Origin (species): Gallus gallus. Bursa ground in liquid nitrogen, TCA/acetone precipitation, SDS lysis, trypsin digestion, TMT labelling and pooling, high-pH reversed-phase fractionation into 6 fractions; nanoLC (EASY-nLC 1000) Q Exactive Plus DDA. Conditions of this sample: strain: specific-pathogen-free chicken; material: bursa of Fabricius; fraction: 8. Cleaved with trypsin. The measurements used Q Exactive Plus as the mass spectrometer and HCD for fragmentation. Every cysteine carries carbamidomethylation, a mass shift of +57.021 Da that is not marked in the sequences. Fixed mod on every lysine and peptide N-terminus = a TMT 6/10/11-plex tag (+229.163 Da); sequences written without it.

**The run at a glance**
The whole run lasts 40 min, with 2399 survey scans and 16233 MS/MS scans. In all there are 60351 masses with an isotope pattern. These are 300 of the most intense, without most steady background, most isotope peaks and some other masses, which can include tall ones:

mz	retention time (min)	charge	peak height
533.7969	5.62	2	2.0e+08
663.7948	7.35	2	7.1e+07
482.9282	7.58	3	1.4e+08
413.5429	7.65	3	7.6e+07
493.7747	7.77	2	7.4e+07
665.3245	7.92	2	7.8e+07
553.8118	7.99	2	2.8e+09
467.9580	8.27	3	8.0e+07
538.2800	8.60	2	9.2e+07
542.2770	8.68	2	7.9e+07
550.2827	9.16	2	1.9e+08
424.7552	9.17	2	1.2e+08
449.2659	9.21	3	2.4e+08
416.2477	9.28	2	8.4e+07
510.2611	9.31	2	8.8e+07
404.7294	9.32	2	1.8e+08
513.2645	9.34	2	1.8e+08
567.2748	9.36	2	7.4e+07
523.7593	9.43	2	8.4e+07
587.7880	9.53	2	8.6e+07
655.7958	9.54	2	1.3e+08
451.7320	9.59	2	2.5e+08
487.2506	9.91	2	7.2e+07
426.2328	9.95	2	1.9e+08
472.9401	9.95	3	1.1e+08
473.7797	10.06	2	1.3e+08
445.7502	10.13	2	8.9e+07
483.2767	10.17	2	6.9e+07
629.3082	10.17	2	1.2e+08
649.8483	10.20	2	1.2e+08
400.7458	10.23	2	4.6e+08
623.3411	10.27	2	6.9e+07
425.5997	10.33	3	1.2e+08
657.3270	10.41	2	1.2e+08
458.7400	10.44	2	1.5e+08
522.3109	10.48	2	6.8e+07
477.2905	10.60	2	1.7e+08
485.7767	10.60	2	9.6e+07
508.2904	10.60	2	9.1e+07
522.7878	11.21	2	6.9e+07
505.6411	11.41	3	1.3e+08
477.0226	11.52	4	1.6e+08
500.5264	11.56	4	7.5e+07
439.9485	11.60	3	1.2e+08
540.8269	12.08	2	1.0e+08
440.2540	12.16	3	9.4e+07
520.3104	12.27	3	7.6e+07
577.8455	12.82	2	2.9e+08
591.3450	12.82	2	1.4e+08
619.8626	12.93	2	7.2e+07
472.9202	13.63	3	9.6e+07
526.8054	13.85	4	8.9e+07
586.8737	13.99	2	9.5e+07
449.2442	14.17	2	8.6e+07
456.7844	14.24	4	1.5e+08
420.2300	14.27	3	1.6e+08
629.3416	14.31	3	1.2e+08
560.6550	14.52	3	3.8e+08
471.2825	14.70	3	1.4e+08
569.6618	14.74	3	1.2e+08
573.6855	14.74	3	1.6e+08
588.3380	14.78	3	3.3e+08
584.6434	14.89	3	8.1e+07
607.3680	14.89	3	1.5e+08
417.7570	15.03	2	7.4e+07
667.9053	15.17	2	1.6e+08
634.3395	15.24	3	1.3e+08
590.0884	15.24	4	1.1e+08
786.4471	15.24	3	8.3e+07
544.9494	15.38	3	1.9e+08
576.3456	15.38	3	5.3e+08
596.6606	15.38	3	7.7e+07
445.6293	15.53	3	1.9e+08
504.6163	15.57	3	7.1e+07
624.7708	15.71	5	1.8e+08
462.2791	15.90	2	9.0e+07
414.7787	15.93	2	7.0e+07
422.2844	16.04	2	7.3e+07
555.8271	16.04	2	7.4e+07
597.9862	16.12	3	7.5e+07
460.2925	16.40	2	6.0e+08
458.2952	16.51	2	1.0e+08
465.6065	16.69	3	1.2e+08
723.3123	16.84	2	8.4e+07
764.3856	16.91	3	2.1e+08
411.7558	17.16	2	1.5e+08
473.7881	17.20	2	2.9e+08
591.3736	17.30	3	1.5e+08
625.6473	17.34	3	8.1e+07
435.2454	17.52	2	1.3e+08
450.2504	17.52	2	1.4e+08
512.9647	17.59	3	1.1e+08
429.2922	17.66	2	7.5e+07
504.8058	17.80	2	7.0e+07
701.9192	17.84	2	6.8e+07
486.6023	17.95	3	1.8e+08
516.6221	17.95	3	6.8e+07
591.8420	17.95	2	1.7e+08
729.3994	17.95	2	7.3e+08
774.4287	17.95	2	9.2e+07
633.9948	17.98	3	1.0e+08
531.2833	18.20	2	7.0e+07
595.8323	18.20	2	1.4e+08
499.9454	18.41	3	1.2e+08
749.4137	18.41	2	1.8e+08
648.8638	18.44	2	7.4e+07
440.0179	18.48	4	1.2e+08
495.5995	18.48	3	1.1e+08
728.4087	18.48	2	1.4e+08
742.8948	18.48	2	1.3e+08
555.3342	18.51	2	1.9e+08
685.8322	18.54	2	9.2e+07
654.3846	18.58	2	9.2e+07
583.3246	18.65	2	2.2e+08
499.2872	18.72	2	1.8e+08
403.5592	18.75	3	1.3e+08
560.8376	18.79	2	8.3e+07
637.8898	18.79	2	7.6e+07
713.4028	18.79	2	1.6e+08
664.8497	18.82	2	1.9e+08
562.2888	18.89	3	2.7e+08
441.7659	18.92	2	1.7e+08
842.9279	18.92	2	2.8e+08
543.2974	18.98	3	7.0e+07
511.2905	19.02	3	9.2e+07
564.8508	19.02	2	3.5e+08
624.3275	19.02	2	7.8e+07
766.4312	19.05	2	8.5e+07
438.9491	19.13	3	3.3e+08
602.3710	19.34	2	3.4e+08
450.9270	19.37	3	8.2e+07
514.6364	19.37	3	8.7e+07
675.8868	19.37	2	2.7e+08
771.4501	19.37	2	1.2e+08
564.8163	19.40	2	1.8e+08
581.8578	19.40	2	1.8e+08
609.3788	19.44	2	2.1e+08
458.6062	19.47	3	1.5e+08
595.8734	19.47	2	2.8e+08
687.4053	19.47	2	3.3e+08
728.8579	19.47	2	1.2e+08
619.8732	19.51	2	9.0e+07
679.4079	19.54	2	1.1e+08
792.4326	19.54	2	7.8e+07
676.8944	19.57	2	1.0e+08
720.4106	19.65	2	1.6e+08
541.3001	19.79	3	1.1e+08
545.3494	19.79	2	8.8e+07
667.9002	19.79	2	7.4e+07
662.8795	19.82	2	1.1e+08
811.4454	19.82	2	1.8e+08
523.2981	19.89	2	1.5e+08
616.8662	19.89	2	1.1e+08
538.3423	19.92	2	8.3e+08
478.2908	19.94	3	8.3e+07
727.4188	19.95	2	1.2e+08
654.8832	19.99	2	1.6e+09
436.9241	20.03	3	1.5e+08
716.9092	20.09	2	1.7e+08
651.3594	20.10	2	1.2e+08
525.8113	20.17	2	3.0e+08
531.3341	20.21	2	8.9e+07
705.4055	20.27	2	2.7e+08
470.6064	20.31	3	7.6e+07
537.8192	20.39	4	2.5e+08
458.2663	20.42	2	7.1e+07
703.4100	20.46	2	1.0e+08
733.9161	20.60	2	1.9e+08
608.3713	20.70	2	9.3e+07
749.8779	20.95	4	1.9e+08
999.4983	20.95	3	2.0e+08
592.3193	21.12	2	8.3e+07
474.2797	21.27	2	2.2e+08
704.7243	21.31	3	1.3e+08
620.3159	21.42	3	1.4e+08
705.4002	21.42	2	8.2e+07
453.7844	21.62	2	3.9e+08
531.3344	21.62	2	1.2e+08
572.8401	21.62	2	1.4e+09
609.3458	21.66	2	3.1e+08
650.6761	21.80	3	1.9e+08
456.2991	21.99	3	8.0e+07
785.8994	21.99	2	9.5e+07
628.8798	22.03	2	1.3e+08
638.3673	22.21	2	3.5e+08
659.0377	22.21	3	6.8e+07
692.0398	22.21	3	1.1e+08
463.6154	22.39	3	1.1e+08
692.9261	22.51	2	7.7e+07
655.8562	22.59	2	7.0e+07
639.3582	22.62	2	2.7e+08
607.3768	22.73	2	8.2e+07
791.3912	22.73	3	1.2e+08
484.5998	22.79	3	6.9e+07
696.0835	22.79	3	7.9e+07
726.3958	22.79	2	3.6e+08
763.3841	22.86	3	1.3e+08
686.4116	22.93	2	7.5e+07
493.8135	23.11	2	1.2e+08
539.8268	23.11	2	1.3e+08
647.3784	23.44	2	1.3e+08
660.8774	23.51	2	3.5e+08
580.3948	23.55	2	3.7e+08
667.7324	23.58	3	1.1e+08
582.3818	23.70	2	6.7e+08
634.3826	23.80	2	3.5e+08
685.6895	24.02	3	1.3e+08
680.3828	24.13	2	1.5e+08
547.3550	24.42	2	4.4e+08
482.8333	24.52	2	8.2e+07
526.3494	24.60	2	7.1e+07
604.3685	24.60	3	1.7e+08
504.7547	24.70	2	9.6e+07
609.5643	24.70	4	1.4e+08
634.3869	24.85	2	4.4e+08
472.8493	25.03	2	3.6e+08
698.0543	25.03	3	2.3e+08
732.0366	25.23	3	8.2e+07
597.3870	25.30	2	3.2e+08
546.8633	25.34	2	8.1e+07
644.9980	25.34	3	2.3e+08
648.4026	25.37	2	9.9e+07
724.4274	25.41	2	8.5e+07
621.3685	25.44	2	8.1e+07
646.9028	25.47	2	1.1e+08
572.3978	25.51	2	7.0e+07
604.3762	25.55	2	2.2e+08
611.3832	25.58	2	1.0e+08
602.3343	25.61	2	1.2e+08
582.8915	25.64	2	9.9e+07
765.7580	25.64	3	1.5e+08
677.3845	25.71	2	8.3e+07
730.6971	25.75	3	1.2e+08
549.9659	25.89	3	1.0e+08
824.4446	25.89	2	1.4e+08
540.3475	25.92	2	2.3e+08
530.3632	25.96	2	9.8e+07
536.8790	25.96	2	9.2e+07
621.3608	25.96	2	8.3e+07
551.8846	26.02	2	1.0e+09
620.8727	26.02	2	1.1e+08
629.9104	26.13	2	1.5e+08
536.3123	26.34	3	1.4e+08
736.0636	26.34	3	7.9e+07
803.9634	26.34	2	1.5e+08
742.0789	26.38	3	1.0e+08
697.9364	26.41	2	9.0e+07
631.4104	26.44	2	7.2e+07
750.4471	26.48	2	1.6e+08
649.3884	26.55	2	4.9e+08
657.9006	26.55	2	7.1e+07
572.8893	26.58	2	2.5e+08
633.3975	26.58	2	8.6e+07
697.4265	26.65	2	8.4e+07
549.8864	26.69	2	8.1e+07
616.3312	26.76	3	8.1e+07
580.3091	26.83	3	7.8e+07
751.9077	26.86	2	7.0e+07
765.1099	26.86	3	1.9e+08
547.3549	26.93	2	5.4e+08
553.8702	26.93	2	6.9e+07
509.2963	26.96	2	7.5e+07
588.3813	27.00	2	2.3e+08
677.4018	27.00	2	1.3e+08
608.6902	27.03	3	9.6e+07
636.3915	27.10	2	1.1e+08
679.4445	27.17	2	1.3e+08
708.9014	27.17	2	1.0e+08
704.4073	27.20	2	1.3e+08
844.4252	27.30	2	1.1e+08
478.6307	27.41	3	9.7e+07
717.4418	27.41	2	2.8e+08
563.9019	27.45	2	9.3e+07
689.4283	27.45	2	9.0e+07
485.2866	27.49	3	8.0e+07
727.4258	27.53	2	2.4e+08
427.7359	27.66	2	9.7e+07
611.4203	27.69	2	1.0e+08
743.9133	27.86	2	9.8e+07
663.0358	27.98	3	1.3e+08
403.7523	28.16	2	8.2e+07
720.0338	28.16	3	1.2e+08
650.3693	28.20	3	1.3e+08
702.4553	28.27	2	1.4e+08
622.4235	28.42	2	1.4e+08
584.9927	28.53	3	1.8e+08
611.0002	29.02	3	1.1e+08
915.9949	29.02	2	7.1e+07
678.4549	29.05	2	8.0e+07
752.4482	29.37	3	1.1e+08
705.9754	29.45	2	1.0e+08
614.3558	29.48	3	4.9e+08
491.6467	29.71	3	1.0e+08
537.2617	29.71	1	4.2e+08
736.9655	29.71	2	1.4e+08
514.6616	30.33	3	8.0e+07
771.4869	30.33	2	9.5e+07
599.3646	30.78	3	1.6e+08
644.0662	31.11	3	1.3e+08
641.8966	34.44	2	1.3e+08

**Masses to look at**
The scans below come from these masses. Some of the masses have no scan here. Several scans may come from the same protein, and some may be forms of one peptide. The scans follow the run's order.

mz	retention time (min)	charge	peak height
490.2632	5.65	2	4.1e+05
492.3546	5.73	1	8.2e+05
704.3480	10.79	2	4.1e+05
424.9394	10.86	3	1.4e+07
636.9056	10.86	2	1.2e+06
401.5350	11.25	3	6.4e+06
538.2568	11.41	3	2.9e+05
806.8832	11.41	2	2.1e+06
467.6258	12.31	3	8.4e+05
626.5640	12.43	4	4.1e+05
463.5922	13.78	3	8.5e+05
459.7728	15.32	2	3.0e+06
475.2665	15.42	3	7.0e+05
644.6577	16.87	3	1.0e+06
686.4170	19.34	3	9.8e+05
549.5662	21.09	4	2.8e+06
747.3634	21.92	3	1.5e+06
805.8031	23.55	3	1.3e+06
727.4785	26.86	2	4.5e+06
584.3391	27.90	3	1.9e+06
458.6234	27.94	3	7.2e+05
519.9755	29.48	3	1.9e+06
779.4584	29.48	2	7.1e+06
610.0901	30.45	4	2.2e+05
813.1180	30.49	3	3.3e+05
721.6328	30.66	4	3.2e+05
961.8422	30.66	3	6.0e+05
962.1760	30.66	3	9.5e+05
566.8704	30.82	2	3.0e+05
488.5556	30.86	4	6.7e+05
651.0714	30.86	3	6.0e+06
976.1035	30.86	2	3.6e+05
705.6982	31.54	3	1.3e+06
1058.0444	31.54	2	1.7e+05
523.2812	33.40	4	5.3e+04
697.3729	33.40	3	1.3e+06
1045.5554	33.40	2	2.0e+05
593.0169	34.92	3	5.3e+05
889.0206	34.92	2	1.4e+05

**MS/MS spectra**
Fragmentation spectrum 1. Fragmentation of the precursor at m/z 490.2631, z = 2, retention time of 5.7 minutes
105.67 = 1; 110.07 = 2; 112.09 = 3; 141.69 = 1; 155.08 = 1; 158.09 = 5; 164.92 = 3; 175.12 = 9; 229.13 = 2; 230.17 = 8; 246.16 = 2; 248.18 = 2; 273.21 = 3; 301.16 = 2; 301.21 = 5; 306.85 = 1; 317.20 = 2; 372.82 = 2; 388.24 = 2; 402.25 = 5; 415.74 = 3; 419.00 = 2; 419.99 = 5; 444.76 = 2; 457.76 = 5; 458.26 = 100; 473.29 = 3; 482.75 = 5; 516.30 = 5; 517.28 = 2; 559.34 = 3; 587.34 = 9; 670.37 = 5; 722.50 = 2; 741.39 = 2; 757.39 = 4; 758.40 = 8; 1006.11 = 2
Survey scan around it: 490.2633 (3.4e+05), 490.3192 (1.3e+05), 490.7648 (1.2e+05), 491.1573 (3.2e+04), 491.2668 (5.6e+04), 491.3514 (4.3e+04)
Ion assignments:
175.12: y1
246.16: y2
317.20: b1
388.24: b2
516.30: b3
587.34: b4
158.09: y1-NH3
229.13: y2-NH3
670.37: b5-CH4SO
559.34: a4
458.26: parent-CH4SO^2+
112.09: R-NH3 immonium
230.17: tag ion
Matches:
1) SAQAM[Oxidation]AR: strong

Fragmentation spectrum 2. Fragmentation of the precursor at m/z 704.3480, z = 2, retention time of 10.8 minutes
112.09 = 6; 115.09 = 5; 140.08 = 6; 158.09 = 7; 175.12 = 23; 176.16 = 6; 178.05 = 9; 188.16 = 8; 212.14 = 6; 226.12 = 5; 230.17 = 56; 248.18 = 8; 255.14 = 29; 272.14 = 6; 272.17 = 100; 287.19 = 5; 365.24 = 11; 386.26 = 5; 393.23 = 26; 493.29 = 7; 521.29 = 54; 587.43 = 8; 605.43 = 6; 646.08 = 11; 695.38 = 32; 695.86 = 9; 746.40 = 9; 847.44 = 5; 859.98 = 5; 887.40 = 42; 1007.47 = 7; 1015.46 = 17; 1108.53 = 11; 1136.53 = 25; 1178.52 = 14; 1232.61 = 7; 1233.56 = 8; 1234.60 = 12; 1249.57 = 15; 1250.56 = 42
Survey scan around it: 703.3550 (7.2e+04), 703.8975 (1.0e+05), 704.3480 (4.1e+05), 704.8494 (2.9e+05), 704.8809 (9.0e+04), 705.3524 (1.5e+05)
Ion assignments:
175.12: y1
272.17: y2
887.40: y7
1015.46: y8
393.23: b1
521.29: b2
746.40: b4
847.44: b5
1007.47: b6
1136.53: b7
1233.56: b8
158.09: y1-NH3
255.14: y2-NH3
365.24: a1
493.29: a2
1108.53: a7
226.12: int QP
112.09: R-NH3 immonium
230.17: tag ion
Matches:
1) YQPQTCEPR: very strong

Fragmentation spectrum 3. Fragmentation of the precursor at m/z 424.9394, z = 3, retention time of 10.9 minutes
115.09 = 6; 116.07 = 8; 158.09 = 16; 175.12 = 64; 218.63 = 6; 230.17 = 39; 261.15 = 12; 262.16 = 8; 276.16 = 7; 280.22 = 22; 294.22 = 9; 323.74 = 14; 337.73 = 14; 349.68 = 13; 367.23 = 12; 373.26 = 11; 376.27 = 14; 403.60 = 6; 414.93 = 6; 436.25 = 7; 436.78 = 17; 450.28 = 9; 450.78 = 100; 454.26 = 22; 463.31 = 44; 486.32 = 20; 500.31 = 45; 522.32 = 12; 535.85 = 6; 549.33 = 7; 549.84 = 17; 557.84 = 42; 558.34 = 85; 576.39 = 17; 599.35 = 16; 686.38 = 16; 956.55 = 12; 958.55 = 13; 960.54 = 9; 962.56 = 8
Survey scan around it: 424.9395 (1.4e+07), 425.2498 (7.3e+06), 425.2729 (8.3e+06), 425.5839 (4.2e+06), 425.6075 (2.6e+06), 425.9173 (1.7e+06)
Ion assignments:
175.12: y1
373.26: y3
599.35: y5
686.38: y6
294.22: b1^2+
337.73: b2^2+
450.78: b4^2+
500.31: b5^2+
549.84: b6^2+
158.09: y1-NH3
230.17: tag ion
Matches:
1) KSPEVVR: very strong

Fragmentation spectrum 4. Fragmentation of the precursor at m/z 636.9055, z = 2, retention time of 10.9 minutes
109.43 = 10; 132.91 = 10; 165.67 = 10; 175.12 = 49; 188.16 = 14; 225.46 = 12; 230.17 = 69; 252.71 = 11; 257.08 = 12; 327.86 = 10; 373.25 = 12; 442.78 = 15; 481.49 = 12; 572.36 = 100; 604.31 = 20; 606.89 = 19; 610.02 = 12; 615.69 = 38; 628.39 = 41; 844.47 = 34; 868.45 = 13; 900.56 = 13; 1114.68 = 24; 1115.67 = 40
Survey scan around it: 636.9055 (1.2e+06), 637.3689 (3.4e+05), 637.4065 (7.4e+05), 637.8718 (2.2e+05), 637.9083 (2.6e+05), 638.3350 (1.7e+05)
Ion assignments:
175.12: y1
373.25: y3
900.56: b4
628.39: parent-NH3^2+
230.17: tag ion
Matches:
1) KSPEVVR: moderate

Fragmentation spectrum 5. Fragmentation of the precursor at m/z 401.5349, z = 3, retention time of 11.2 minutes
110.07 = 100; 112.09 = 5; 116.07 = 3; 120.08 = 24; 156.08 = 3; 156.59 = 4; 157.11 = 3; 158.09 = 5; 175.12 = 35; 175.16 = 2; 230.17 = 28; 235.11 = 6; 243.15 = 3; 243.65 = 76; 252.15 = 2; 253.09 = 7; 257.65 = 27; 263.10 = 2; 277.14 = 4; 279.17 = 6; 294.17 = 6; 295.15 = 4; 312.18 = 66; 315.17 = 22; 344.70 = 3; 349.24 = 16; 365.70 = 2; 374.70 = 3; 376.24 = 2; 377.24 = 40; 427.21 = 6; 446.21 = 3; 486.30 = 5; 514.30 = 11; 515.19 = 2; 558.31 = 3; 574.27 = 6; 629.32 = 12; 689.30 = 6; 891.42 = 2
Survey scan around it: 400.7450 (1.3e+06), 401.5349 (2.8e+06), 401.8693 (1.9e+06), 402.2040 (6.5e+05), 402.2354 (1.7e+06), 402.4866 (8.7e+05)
Ion assignments:
175.12: y1
312.18: y2
156.59: y2^2+
427.21: y3
574.27: y4
689.30: y5
377.24: b1
514.30: b2
257.65: b2^2+
629.32: b3
315.17: b3^2+
891.42: b5
446.21: b5^2+
157.11: y1-H2O
158.09: y1-NH3
294.17: y2-H2O
295.15: y2-NH3
349.24: a1
486.30: a2
235.11: int DF-CO
253.09: int HD
263.10: int DF
515.19: int HDFD
110.07: H immonium
112.09: R-NH3 immonium
120.08: F immonium
230.17: tag ion
Matches:
1) FHDFDHR: very strong

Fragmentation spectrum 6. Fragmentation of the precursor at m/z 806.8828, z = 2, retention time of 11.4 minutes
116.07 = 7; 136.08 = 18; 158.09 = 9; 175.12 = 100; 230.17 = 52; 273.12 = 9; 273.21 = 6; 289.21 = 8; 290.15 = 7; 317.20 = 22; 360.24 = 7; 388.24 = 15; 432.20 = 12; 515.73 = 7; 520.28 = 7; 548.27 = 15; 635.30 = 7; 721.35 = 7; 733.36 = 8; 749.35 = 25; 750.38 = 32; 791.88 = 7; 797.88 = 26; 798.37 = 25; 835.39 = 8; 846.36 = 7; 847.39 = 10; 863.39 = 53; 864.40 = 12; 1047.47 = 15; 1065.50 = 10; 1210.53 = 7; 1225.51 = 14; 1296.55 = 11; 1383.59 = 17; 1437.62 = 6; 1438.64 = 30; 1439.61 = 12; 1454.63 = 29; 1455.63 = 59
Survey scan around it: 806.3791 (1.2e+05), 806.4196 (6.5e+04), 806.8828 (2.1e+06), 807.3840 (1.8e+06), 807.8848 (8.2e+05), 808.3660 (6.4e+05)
Ion assignments:
175.12: y1
290.15: y2
750.38: y6
1065.50: y9
1225.51: y10
1296.55: y11
317.20: b1
388.24: b2
548.27: b3
635.30: b4
749.35: b5
863.39: b6
1047.47: b8
1210.53: b9
1438.64: b11
158.09: y1-NH3
273.12: y2-NH3
733.36: y6-NH3
847.39: y7-NH3
846.36: b6-NH3
289.21: a1
360.24: a2
520.28: a3
721.35: a5
835.39: a6
797.88: parent-H2O^2+
798.37: parent-NH3^2+
136.08: Y immonium
230.17: tag ion
Matches:
1) SACSNNPSYIDR: very strong

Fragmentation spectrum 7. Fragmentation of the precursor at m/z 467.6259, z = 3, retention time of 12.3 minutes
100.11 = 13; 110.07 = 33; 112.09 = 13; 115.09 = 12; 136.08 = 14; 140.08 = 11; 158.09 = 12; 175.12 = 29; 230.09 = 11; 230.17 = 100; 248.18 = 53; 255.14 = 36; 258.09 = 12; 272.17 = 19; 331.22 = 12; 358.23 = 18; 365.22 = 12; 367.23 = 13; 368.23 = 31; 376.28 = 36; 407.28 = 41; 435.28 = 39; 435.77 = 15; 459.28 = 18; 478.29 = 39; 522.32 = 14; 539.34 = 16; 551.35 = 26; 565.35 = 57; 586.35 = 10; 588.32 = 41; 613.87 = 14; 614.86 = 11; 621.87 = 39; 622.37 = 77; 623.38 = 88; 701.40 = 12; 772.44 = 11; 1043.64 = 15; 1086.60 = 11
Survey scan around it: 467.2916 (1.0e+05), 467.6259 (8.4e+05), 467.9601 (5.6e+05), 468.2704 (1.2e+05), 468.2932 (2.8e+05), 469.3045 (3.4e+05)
Ion assignments:
175.12: y1
272.17: y2
407.28: y5^2+
1043.64: y7
522.32: y7^2+
358.23: b1
459.28: b2
588.32: b3
701.40: b4
772.44: b5
565.35: b6^2+
158.09: y1-NH3
255.14: y2-NH3
112.09: R-NH3 immonium
230.17: tag ion
Matches:
1) QTELAKPR: very strong

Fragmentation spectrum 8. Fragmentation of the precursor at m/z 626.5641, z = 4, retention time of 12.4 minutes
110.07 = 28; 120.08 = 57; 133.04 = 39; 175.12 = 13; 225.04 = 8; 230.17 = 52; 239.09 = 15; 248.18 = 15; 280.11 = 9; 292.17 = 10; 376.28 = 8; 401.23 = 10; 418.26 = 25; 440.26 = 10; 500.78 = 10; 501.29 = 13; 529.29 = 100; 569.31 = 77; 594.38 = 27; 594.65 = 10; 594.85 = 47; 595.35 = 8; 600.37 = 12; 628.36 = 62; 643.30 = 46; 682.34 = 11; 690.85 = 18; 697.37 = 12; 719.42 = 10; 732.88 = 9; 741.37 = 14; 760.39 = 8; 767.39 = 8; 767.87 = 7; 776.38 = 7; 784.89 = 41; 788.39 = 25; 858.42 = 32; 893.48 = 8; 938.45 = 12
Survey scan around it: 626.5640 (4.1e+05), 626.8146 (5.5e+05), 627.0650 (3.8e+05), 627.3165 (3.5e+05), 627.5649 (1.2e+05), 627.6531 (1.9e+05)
Ion assignments:
175.12: y1
643.30: y5
500.78: y6^2+
569.31: y7^2+
690.85: y9^2+
741.37: y10^2+
784.89: y11^2+
858.42: y12^2+
938.45: y13^2+
401.23: b2
529.29: b3
628.36: b4
788.39: b5
682.34: y9-NH3^2+
776.38: y11-NH3^2+
501.29: a3
600.37: a4
760.39: a5
110.07: H immonium
120.08: F immonium
133.04: C(cam) immonium
230.17: tag ion
Matches:
1) NGQVCFSTQDHKPCNPR: very strong

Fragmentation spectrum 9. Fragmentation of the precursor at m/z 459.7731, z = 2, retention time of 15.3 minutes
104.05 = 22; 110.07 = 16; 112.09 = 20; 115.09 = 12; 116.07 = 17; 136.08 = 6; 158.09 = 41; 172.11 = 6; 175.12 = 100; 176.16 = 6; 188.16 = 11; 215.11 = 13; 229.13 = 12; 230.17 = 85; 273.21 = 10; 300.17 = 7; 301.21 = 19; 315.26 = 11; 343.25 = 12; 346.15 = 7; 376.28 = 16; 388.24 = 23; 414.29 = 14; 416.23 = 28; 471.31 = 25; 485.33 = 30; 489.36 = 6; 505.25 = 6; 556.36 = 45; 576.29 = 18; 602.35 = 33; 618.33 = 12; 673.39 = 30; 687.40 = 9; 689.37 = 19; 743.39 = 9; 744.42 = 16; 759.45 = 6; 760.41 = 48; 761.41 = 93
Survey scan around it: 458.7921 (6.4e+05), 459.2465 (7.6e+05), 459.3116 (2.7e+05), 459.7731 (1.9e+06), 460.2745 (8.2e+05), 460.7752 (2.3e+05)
Ion assignments:
175.12: y1
505.25: y5
618.33: y6
301.21: b1
414.29: b2
485.33: b3
556.36: b4
687.40: b5
158.09: y1-NH3
215.11: y2-NH3
346.15: y3-NH3
273.21: a1
104.05: M immonium
112.09: R-NH3 immonium
230.17: tag ion
Matches:
1) ALAAMGR: strong

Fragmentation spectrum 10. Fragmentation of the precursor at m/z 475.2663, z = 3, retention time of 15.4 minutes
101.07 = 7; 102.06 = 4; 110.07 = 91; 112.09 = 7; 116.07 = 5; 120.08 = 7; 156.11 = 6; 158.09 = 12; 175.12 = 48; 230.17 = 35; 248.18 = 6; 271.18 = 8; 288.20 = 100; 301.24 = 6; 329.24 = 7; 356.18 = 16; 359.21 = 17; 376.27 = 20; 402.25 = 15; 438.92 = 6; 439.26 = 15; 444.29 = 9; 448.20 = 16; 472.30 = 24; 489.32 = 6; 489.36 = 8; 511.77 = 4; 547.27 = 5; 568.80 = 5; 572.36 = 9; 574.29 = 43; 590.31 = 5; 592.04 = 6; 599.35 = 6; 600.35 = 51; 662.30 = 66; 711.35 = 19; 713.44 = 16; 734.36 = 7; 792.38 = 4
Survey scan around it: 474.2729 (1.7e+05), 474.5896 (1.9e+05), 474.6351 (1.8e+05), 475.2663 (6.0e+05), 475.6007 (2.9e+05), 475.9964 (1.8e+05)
Ion assignments:
175.12: y1
288.20: y2
402.25: y3
574.29: y5
711.35: y6
356.18: y6^2+
359.21: b1
472.30: b2
600.35: b3
713.44: b4
511.77: b7^2+
568.80: b8^2+
158.09: y1-NH3
271.18: y2-NH3
572.36: a3
101.07: Q immonium
102.06: E immonium
110.07: H immonium
112.09: R-NH3 immonium
230.17: tag ion
Matches:
1) ELQLHGN[Deamidated]NLR: moderate
2) ELQLHGNN[Deamidated]LR: very weak
Localization is not certain.

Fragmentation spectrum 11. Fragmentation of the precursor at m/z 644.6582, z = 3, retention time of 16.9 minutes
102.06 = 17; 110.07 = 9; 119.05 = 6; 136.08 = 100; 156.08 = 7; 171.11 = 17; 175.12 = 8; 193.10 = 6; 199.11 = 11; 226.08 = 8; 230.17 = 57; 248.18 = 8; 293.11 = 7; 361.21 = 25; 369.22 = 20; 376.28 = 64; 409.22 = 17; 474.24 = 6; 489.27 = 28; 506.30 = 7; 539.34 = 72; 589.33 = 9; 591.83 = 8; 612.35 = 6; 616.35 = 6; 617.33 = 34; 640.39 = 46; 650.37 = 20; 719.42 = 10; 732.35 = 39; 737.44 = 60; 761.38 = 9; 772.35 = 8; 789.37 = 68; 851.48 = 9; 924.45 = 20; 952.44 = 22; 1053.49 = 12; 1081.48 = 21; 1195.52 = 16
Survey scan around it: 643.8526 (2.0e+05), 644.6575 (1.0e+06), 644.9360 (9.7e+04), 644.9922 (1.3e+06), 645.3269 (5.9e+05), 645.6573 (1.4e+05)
Ion assignments:
376.28: y1
539.34: y2
640.39: y3
737.44: y4
369.22: y4^2+
851.48: y5
361.21: b1
489.27: b2
617.33: b3
732.35: b4
789.37: b5
952.44: b6
1081.48: b7
1195.52: b8
719.42: y4-H2O
772.35: b5-NH3
589.33: a3
761.38: a5
924.45: a6
1053.49: a7
171.11: int PT-CO
199.11: int PT
293.11: int YE
102.06: E immonium
136.08: Y immonium
230.17: tag ion
Matches:
1) MQQN[Deamidated]GYENPTYK: very strong

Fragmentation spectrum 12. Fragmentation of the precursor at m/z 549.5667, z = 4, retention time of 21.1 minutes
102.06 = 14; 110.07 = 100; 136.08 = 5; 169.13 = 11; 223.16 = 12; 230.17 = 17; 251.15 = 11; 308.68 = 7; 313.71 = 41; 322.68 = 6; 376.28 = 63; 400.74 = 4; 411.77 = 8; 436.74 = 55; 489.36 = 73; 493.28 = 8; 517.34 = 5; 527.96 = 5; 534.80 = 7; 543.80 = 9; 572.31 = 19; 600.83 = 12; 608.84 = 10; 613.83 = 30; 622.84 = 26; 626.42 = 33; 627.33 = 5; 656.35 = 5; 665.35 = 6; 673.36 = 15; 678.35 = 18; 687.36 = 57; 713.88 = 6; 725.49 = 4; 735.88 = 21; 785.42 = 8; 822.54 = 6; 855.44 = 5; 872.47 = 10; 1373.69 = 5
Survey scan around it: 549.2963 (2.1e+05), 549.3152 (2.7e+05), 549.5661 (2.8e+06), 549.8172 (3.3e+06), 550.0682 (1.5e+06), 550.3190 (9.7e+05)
Ion assignments:
376.28: y1
489.36: y2
626.42: y3
313.71: y3^2+
725.49: y4
822.54: y5
411.77: y5^2+
322.68: b3^2+
872.47: b5
436.74: b5^2+
493.28: b6^2+
543.80: b7^2+
572.31: b8^2+
622.84: b9^2+
687.36: b10^2+
735.88: b11^2+
785.42: b12^2+
627.33: b3-NH3
855.44: b5-NH3
534.80: b7-H2O^2+
613.83: b9-H2O^2+
678.35: b10-H2O^2+
223.16: int HL-CO
251.15: int HL
102.06: E immonium
110.07: H immonium
230.17: tag ion
Matches:
1) REEIDLTGTEPVHLK: very strong

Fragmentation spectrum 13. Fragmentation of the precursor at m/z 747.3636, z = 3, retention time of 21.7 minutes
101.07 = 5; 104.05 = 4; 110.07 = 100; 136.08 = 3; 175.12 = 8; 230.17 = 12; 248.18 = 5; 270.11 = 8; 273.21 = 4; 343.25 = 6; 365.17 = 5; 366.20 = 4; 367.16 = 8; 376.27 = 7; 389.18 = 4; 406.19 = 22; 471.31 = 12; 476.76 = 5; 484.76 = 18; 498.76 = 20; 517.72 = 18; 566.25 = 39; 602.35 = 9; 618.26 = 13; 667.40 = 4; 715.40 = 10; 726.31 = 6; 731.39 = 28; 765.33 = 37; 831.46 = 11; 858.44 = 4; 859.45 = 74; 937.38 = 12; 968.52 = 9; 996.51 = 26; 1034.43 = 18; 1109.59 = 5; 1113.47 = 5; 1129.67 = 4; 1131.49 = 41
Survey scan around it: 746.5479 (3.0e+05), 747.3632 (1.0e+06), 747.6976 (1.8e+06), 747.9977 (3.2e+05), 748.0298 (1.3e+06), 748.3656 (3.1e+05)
Ion assignments:
175.12: y1
406.19: y3
618.26: y5
765.33: y6
937.38: y8
1034.43: y9
517.72: y9^2+
1131.49: y10
566.25: y10^2+
343.25: b1
471.31: b2
602.35: b3
731.39: b4
859.45: b5
996.51: b6
498.76: b6^2+
1109.59: b7
1113.47: y10-H2O
831.46: a5
968.52: a6
270.11: int PGD
367.16: int PPGD
101.07: Q immonium
104.05: M immonium
110.07: H immonium
230.17: tag ion
Matches:
1) IQMEQHIPPGDFPDCAR: very strong

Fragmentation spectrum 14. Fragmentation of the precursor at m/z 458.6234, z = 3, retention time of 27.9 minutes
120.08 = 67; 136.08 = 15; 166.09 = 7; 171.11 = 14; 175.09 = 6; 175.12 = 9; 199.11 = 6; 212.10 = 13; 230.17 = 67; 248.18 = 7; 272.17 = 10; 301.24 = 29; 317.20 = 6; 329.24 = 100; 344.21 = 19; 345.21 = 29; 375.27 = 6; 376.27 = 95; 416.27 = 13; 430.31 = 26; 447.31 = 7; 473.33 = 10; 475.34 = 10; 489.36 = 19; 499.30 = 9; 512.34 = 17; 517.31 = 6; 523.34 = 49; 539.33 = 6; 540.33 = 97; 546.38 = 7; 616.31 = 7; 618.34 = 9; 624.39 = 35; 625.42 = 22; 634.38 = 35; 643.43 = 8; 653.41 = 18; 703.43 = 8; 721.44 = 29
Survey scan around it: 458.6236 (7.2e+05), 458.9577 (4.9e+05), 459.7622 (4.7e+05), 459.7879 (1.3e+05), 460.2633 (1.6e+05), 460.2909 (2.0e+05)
Ion assignments:
376.27: y1
523.34: y2
624.39: y3
721.44: y4
329.24: b1
540.33: b3
653.41: b4
703.43: y4-H2O
301.24: a1
512.34: a3
625.42: a4
171.11: int PT-CO
199.11: int PT
212.10: int PN
120.08: F immonium
230.17: tag ion
Matches:
1) VPNLPTFK: very strong

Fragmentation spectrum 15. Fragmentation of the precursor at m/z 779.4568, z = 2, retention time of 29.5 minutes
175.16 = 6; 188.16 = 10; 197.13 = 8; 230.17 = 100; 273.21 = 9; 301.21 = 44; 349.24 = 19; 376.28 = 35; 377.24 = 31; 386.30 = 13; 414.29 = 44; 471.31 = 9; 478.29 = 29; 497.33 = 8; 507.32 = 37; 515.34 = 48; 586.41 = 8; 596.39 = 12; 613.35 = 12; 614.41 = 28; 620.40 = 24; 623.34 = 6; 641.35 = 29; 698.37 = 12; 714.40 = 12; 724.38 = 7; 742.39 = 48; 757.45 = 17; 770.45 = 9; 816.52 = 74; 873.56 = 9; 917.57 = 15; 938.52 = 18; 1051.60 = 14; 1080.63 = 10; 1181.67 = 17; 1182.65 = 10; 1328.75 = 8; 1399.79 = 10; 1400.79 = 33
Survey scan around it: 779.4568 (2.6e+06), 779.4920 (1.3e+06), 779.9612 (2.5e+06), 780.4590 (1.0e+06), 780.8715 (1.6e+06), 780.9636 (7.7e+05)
Ion assignments:
376.28: y1
507.32: y2
620.40: y3
816.52: y5
917.57: y6
1080.63: y7
1181.67: y8
377.24: b1
478.29: b2
641.35: b3
742.39: b4
938.52: b6
1051.60: b7
1182.65: b8
623.34: b3-H2O
724.38: b4-H2O
349.24: a1
613.35: a3
714.40: a4
770.45: parent-H2O^2+
197.13: int PV
230.17: tag ion
Matches:
1) FTYTPVIMK: very strong

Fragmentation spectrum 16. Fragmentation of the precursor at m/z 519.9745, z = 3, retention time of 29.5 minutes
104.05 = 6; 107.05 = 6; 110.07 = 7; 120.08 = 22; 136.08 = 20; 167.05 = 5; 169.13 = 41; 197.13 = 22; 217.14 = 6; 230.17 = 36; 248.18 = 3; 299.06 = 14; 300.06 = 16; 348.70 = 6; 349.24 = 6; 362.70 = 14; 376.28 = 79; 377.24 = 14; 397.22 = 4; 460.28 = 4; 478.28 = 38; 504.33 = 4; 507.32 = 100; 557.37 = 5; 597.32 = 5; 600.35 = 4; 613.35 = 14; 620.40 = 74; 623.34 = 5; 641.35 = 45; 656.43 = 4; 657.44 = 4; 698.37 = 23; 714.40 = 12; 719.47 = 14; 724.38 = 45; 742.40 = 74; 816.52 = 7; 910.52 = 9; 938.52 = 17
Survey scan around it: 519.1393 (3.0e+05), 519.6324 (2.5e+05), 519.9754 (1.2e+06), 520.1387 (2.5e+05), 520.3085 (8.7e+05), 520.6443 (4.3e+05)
Same neutral mass as scan 15, in a different charge state and at about the same time. The peaks in common include scan 15's b2, b3, b4, b6, y1, y2, y3 and y5.
Ion assignments:
376.28: y1
507.32: y2
620.40: y3
719.47: y4
816.52: y5
377.24: b1
478.28: b2
641.35: b3
742.40: b4
938.52: b6
460.28: b2-H2O
623.34: b3-H2O
724.38: b4-H2O
349.24: a1
613.35: a3
714.40: a4
910.52: a6
169.13: int PV-CO
197.13: int PV
104.05: M immonium
120.08: F immonium
136.08: Y immonium
230.17: tag ion
Matches:
1) FTYTPVIMK: very strong

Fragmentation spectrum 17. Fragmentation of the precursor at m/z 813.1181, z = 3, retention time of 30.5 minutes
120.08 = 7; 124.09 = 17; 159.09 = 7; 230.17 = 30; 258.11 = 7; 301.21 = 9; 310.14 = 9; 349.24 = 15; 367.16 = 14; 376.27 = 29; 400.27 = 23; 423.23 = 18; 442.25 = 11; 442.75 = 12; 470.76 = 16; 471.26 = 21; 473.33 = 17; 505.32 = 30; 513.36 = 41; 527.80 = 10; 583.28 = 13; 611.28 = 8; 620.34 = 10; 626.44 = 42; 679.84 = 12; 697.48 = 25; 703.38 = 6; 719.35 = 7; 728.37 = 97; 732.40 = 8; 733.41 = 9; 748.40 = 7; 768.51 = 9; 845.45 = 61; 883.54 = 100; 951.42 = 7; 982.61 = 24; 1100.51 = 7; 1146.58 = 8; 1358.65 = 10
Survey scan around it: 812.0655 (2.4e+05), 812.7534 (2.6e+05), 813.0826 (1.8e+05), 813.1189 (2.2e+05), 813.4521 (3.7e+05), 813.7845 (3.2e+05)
Ion assignments:
376.27: y1
505.32: y2
620.34: y3
748.40: y4
845.45: y5
423.23: y5^2+
679.84: y10^2+
728.37: y11^2+
301.21: b1
400.27: b2
513.36: b3
626.44: b4
697.48: b5
768.51: b6
883.54: b7
982.61: b8
719.35: y11-H2O^2+
258.11: int AAD
310.14: int PPD
367.16: int PPDG
611.28: int PPDGPF
120.08: F immonium
230.17: tag ion
Matches:
1) AVLIAADVPPDGPFPQDEK: very strong

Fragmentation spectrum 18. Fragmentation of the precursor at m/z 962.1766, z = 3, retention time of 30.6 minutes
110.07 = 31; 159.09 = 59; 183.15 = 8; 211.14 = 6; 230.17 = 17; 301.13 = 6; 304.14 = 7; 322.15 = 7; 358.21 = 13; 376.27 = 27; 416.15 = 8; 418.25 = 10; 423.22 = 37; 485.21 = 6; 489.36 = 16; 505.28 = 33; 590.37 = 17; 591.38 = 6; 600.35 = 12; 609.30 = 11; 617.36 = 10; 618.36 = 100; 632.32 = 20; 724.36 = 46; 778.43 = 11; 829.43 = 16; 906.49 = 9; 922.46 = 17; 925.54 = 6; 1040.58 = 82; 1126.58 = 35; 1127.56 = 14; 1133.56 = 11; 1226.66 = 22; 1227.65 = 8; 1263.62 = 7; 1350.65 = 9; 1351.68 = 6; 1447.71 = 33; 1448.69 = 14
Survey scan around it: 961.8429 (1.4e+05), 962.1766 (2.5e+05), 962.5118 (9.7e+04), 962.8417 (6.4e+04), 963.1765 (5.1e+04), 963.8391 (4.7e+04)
Ion assignments:
376.27: y1
489.36: y2
778.43: y4
906.49: y5
1126.58: y7
1263.62: y8
632.32: y8^2+
1350.65: y9
1447.71: y10
724.36: y10^2+
829.43: y12^2+
922.46: y13^2+
418.25: b2
505.28: b3
618.36: b4
925.54: b7
1040.58: b8
1226.66: b9
1133.56: b18^2+
600.35: b4-H2O
590.37: a4
183.15: int LP-CO
211.14: int LP
301.13: int HY
304.14: int PSH-H2O
322.15: int PSH
423.22: int PPLD
485.21: int PSHY
609.30: int PPLDW
110.07: H immonium
159.09: W immonium
230.17: tag ion
Matches:
1) TSSLPPLDWPLPSHYGQCELK with an M+1 precursor: very strong

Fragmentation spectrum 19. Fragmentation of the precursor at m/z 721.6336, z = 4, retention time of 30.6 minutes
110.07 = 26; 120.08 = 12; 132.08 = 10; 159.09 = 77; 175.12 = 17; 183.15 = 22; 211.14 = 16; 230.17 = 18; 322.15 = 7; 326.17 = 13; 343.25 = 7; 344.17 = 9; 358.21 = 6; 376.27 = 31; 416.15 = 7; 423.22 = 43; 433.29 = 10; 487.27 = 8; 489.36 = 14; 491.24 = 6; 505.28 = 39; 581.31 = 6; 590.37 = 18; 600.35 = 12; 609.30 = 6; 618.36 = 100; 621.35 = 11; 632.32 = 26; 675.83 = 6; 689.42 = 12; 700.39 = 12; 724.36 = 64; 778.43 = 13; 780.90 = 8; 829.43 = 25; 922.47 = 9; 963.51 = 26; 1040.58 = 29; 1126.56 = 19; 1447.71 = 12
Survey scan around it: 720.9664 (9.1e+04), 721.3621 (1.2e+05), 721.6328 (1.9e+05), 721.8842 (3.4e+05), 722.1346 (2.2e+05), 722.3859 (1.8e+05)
Ion assignments:
376.27: y1
489.36: y2
778.43: y4
963.51: y6
1126.56: y7
632.32: y8^2+
675.83: y9^2+
1447.71: y10
724.36: y10^2+
780.90: y11^2+
829.43: y12^2+
922.47: y13^2+
505.28: b3
618.36: b4
1040.58: b8
487.27: b3-H2O
600.35: b4-H2O
590.37: a4
183.15: int LP-CO
211.14: int LP
322.15: int PSH
326.17: int PLD
423.22: int PPLD
609.30: int PPLDW
110.07: H immonium
159.09: W immonium
230.17: tag ion
Matches:
1) TSSLPPLDWPLPSHYGQCELK: very strong

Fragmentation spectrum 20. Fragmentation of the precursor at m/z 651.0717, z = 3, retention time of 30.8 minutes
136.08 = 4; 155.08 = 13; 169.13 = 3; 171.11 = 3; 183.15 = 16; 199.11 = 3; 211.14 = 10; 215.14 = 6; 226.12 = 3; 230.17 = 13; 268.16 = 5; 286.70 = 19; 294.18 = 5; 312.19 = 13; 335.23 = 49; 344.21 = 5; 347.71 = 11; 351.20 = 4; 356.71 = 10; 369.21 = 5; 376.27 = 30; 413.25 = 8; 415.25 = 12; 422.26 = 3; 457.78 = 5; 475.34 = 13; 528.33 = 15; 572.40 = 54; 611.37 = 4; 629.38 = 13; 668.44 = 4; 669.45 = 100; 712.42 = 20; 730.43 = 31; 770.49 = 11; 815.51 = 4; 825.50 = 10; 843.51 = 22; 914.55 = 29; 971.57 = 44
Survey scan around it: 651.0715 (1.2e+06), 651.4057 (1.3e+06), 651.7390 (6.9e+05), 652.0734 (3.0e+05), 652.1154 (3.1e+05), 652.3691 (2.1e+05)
Ion assignments:
376.27: y1
475.34: y2
572.40: y3
286.70: y3^2+
669.45: y4
335.23: y4^2+
770.49: y5
344.21: b1
415.25: b2
528.33: b3
629.38: b4
730.43: b5
843.51: b6
914.55: b7
971.57: b8
611.37: b4-H2O
712.42: b5-H2O
825.50: b6-H2O
815.51: a6
155.08: int GP
171.11: int TP-CO
183.15: int PL-CO
199.11: int TP
211.14: int PL
215.14: int LT
226.12: int AGP
268.16: int GPL
294.18: int PPV
312.19: int PLT
369.21: int GPLT
230.17: tag ion
Matches:
1) NALTTLAGPLTPPVK: very strong

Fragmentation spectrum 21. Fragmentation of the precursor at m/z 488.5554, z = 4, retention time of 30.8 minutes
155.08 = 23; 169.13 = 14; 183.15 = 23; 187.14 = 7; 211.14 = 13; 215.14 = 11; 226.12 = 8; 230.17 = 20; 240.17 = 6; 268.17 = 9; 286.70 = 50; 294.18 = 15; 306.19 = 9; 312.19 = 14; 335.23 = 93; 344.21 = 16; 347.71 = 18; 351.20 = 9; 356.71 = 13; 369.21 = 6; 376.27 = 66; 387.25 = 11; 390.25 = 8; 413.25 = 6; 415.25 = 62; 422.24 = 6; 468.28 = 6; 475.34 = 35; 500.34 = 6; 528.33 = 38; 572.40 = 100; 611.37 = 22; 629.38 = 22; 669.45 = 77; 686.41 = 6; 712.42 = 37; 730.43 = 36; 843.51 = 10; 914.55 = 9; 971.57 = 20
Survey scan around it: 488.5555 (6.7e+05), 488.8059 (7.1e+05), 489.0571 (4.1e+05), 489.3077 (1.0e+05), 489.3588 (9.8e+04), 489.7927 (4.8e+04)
Same neutral mass as scan 20, in a different charge state and at about the same time. Recurring here: that scan's b7, b8, y1, y2, y3, y3^2+, y4 and y4^2+.
Ion assignments:
376.27: y1
475.34: y2
572.40: y3
286.70: y3^2+
669.45: y4
335.23: y4^2+
344.21: b1
415.25: b2
528.33: b3
629.38: b4
730.43: b5
843.51: b6
914.55: b7
971.57: b8
611.37: b4-H2O
712.42: b5-H2O
387.25: a2
500.34: a3
155.08: int GP
183.15: int PL-CO
187.14: int LT-CO
211.14: int PL
215.14: int LT
226.12: int AGP
268.17: int GPL
294.18: int PPV
312.19: int PLT
369.21: int GPLT
230.17: tag ion
Matches:
1) NALTTLAGPLTPPVK: very strong

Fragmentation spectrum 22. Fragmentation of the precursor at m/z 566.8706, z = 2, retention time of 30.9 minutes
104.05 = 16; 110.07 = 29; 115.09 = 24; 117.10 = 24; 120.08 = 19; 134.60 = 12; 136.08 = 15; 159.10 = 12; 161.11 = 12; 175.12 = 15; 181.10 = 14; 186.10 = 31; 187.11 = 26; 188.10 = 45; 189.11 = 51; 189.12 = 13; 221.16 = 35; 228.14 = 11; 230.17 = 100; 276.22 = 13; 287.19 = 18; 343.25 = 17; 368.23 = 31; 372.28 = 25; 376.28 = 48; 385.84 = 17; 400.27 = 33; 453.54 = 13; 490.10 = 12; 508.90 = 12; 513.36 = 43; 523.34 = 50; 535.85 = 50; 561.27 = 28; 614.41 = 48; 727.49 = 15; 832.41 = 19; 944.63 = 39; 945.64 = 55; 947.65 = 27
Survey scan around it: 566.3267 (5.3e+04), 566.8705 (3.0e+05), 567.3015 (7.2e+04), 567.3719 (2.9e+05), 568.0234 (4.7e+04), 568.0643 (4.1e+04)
Ion assignments: no ion series assigned
Matches: none found

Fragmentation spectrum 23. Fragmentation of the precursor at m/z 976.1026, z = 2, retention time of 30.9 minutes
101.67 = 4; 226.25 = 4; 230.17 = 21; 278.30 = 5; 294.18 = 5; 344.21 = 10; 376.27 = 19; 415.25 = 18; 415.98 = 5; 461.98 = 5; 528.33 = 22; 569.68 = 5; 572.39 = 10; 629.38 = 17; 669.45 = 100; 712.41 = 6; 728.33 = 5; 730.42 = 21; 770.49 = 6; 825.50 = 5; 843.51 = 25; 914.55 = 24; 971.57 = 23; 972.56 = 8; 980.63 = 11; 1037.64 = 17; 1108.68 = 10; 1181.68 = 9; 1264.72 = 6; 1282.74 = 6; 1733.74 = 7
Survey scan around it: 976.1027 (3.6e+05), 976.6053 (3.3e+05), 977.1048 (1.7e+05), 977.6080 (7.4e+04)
Same neutral mass as scan 21, in a different charge state and at about the same time. Recurring here: scan 21's b4, b5, b6, b7, b8, y1, y3 and y4.
Ion assignments:
376.27: y1
572.39: y3
669.45: y4
770.49: y5
980.63: y7
1037.64: y8
1108.68: y9
344.21: b1
415.25: b2
528.33: b3
629.38: b4
730.42: b5
843.51: b6
914.55: b7
971.57: b8
1282.74: b11
712.41: b5-H2O
825.50: b6-H2O
294.18: int PPV
230.17: tag ion
Matches:
1) NALTTLAGPLTPPVK: very strong

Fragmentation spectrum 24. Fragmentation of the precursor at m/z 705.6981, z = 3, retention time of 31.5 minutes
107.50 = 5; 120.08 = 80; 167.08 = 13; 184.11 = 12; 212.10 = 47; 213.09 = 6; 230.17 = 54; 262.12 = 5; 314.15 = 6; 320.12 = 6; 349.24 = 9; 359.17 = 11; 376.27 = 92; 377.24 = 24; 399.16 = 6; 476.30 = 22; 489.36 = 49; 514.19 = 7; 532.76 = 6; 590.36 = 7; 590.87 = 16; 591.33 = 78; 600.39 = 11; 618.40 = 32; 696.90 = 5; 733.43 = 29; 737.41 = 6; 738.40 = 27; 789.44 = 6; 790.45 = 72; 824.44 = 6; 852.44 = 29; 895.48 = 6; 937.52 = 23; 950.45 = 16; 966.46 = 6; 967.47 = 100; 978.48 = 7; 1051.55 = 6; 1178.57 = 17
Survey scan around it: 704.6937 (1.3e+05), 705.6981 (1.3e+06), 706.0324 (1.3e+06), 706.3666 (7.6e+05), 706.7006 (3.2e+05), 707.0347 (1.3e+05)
Ion assignments:
376.27: y1
489.36: y2
618.40: y3
733.43: y4
790.45: y5
937.52: y6
1051.55: y7
377.24: b1
476.30: b2
591.33: b3
738.40: b4
852.44: b5
967.47: b6
1178.57: b8
600.39: y3-H2O
950.45: b6-NH3
349.24: a1
184.11: int PN-CO
212.10: int PN
213.09: int DP
262.12: int FN
320.12: int FGD
359.17: int PNF
120.08: F immonium
230.17: tag ion
Matches:
1) FVDFNDPNFGDELK: very strong

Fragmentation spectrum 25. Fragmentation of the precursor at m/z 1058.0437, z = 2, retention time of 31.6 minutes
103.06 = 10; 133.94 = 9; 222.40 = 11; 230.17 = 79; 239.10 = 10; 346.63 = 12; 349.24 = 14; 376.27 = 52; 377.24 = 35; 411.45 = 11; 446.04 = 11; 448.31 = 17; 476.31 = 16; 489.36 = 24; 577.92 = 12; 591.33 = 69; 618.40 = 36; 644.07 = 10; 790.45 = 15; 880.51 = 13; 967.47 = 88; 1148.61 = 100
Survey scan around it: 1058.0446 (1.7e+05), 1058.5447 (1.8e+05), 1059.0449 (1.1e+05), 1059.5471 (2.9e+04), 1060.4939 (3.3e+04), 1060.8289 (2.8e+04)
Same neutral mass as scan 24, at another charge and at about the same time. Shared peaks include scan 24's b1, b2, b3, b6, y1, y2, y3 and y5.
Ion assignments:
376.27: y1
489.36: y2
618.40: y3
790.45: y5
1148.61: y8
377.24: b1
476.31: b2
591.33: b3
967.47: b6
349.24: a1
448.31: a2
230.17: tag ion
Matches:
1) FVDFNDPNFGDELK: very strong

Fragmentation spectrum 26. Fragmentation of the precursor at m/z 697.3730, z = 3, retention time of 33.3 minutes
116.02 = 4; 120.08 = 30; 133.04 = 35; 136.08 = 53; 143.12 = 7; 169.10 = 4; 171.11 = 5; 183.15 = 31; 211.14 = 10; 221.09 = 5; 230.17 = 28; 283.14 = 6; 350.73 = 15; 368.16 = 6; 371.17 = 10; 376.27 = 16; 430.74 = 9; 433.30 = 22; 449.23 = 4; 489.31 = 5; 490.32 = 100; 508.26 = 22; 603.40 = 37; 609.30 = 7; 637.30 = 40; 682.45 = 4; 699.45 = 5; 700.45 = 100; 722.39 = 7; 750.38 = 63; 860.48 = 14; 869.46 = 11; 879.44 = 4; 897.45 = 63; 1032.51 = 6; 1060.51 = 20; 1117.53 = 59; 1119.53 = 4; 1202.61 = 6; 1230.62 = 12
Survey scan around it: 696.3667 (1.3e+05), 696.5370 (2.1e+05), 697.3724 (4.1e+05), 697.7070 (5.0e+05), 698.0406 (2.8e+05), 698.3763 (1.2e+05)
Ion assignments:
376.27: y1
433.30: y2
490.32: y3
603.40: y4
700.45: y5
350.73: y5^2+
860.48: y6
430.74: y6^2+
508.26: b2
637.30: b3
750.38: b4
897.45: b5
1060.51: b6
1117.53: b7
1230.62: b8
879.44: b5-H2O
609.30: a3
722.39: a4
869.46: a5
143.12: int GL-CO
171.11: int GL
183.15: int PL-CO
211.14: int PL
221.09: int YG
368.16: int FYG
120.08: F immonium
133.04: C(cam) immonium
136.08: Y immonium
230.17: tag ion
Matches:
1) YDEIFYGLCPLGGK: very strong

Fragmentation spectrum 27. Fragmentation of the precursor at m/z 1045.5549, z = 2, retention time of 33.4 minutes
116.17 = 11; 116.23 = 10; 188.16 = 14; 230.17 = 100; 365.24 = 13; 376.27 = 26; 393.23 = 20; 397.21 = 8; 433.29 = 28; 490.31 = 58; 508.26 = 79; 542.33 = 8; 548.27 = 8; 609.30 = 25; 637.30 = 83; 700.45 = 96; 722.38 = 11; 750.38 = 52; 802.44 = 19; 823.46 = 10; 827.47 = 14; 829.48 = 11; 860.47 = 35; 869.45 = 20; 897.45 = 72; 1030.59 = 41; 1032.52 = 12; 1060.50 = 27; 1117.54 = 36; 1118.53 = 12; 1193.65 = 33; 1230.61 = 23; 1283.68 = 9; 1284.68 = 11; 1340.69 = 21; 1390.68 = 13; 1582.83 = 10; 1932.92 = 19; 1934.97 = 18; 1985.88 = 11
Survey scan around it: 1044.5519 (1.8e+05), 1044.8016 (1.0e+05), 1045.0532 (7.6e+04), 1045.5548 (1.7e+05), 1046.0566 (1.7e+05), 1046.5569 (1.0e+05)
The same neutral mass as scan 26, in a different charge state and at about the same time. The peaks in common include that scan's b6, b7, b8, y1, y2, y3, y5 and y6.
Ion assignments:
376.27: y1
433.29: y2
490.31: y3
700.45: y5
860.47: y6
1030.59: y8
1193.65: y9
1582.83: y12
393.23: b1
508.26: b2
637.30: b3
750.38: b4
897.45: b5
1060.50: b6
1117.54: b7
1230.61: b8
365.24: a1
609.30: a3
1032.52: a6
230.17: tag ion
Matches:
1) YDEIFYGLCPLGGK: very strong

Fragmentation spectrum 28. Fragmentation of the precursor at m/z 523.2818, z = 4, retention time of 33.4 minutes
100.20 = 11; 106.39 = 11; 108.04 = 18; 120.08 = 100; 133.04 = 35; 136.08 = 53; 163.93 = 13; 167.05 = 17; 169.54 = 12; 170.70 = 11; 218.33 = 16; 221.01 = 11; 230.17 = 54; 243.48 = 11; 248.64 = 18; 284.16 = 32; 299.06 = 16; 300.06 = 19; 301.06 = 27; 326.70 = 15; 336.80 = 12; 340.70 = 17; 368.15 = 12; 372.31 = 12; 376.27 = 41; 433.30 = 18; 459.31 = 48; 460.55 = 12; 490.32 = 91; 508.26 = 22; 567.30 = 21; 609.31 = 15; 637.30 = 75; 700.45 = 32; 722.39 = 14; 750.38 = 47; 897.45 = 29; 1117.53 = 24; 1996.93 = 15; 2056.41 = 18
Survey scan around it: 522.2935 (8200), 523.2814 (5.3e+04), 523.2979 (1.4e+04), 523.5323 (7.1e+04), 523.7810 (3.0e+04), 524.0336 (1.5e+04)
Same neutral mass as scan 26, in a different charge state and at about the same time. The peaks in common include that scan's b3, b4, b5, b7, y1, y2, y3 and y5.
Ion assignments:
376.27: y1
433.30: y2
490.32: y3
700.45: y5
508.26: b2
637.30: b3
750.38: b4
897.45: b5
1117.53: b7
609.31: a3
722.39: a4
120.08: F immonium
133.04: C(cam) immonium
136.08: Y immonium
230.17: tag ion
Matches:
1) YDEIFYGLCPLGGK: very strong

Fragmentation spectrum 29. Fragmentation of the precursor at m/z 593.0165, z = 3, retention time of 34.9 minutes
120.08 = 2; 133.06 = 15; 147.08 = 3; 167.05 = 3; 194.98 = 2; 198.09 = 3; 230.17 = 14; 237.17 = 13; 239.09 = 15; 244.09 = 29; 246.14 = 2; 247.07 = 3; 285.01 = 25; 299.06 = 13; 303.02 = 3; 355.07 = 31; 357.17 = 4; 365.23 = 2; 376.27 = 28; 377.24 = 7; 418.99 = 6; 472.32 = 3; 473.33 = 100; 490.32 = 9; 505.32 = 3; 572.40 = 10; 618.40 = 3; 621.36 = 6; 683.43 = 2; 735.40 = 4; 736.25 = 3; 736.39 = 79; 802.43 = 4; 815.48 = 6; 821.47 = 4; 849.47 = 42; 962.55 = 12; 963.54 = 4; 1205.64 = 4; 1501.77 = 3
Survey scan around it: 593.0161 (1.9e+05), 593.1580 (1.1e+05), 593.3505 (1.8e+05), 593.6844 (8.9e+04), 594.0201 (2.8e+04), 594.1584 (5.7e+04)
Ion assignments:
376.27: y1
473.33: y2
237.17: y2^2+
572.40: y3
815.48: y5
377.24: b1
490.32: b2
621.36: b3
736.39: b4
849.47: b5
962.55: b6
1205.64: b8
683.43: y4-NH3
821.47: a5
244.09: int N[Deamidated]Q
247.07: int MD
357.17: int IN[Deamidated]Q
120.08: F immonium
230.17: tag ion
Matches:
1) FLMDLIN[Deamidated]QVPK: moderate
2) FLMDLINQ[Deamidated]VPK: very weak

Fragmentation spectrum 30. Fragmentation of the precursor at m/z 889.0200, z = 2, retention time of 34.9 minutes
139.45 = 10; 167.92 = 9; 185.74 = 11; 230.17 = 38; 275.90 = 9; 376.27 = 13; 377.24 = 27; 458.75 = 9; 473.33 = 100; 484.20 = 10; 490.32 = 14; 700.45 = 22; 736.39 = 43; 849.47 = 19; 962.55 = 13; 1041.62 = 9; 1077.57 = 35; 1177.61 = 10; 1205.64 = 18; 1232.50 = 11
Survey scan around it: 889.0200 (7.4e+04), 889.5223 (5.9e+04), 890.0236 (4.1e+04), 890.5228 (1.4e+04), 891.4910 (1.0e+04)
Ion assignments:
376.27: y1
473.33: y2
700.45: y4
377.24: b1
490.32: b2
736.39: b4
849.47: b5
962.55: b6
1077.57: b7
1205.64: b8
230.17: tag ion
Matches:
1) FLMDLIN[Deamidated]QVPK: strong

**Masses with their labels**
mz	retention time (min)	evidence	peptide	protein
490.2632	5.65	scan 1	SAQAM[Oxidation]AR	SAFB
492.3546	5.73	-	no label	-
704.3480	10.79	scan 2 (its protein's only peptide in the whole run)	YQPQTCEPR	B4GALT3 (rests on one peptide)
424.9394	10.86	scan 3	KSPEVVR	EH domain containing 2 (A0A1D5PH79)
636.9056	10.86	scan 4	KSPEVVR (uncertain)	EH domain containing 2 (A0A1D5PH79), if the peptide is right
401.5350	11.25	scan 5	FHDFDHR	SAFB
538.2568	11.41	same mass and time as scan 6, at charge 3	SACSNNPSYIDR	TRRAP
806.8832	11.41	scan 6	SACSNNPSYIDR	TRRAP
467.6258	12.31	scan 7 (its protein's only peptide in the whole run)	QTELAKPR	HAUS3 (rests on one peptide)
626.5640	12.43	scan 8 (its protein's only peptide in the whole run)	NGQVCFSTQDHKPCNPR	PPM1B (rests on one peptide)
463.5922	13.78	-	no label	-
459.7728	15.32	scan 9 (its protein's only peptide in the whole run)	ALAAMGR	Death domain-containing protein (A0A8V1A410) (rests on one peptide)
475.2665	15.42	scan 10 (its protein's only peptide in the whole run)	ELQLHGN[Deamidated]NLR (site uncertain)	LRRC15 (rests on one peptide)
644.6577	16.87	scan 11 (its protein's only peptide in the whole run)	MQQN[Deamidated]GYENPTYK	Amyloid-beta A4 protein (Q9DGJ7) (rests on one peptide)
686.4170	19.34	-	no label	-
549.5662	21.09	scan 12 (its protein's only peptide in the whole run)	REEIDLTGTEPVHLK	LARS2 (rests on one peptide)
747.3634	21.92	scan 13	IQMEQHIPPGDFPDCAR	EH domain containing 2 (A0A1D5PH79)
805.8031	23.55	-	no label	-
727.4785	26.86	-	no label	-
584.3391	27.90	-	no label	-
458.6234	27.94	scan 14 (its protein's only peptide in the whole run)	VPNLPTFK	AP3S1 (rests on one peptide)
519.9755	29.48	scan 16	FTYTPVIMK	NFATC3
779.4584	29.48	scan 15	FTYTPVIMK	NFATC3
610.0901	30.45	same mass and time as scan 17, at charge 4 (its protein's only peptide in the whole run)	AVLIAADVPPDGPFPQDEK	CCDC134 (rests on one peptide)
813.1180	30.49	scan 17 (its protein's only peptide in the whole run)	AVLIAADVPPDGPFPQDEK	CCDC134 (rests on one peptide)
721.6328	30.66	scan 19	TSSLPPLDWPLPSHYGQCELK	NFATC3
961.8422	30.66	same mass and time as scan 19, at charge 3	TSSLPPLDWPLPSHYGQCELK	NFATC3
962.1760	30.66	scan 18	TSSLPPLDWPLPSHYGQCELK with an M+1 precursor	NFATC3
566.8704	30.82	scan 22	no label	-
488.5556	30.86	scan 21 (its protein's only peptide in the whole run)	NALTTLAGPLTPPVK	NELFA (rests on one peptide)
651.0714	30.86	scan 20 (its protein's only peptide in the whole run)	NALTTLAGPLTPPVK	NELFA (rests on one peptide)
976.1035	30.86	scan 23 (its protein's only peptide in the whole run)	NALTTLAGPLTPPVK	NELFA (rests on one peptide)
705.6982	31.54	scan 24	FVDFNDPNFGDELK	TRRAP
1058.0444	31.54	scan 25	FVDFNDPNFGDELK	TRRAP
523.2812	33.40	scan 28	YDEIFYGLCPLGGK	EH domain containing 2 (A0A1D5PH79)
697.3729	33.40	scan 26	YDEIFYGLCPLGGK	EH domain containing 2 (A0A1D5PH79)
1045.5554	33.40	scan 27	YDEIFYGLCPLGGK	EH domain containing 2 (A0A1D5PH79)
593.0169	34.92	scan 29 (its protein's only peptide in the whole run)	FLMDLIN[Deamidated]QVPK (uncertain)	EIF3F (rests on one peptide)
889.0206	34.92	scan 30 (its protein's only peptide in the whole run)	FLMDLIN[Deamidated]QVPK	EIF3F (rests on one peptide)

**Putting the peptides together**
- Scans 1 and 5: 2 peptides of Scaffold attachment factor B (SAFB, H9L022). These scans cover residues 277-283 and 744-750 of its 914 residues.
- Scans 3, 13, 26, 27 and 28: 3 peptides of EH domain containing 2 (LOC107049991, A0A1D5PH79). These scans cover residues 11-17, 340-356 and 447-460 of its 537 residues. Scan 4 may belong here too.
- Scans 6, 24 and 25: 2 peptides of Transformation/transcription domain associated protein (TRRAP, A0A8V0ZNI1). These scans cover residues 1726-1739 and 2247-2258 of its 3855 residues.
- Scans 15, 16, 18 and 19: 2 peptides of Nuclear factor of activated T cells 3 (NFATC3, A0A1D5P8S9). These scans cover residues 412-432 and 693-701 of its 1121 residues.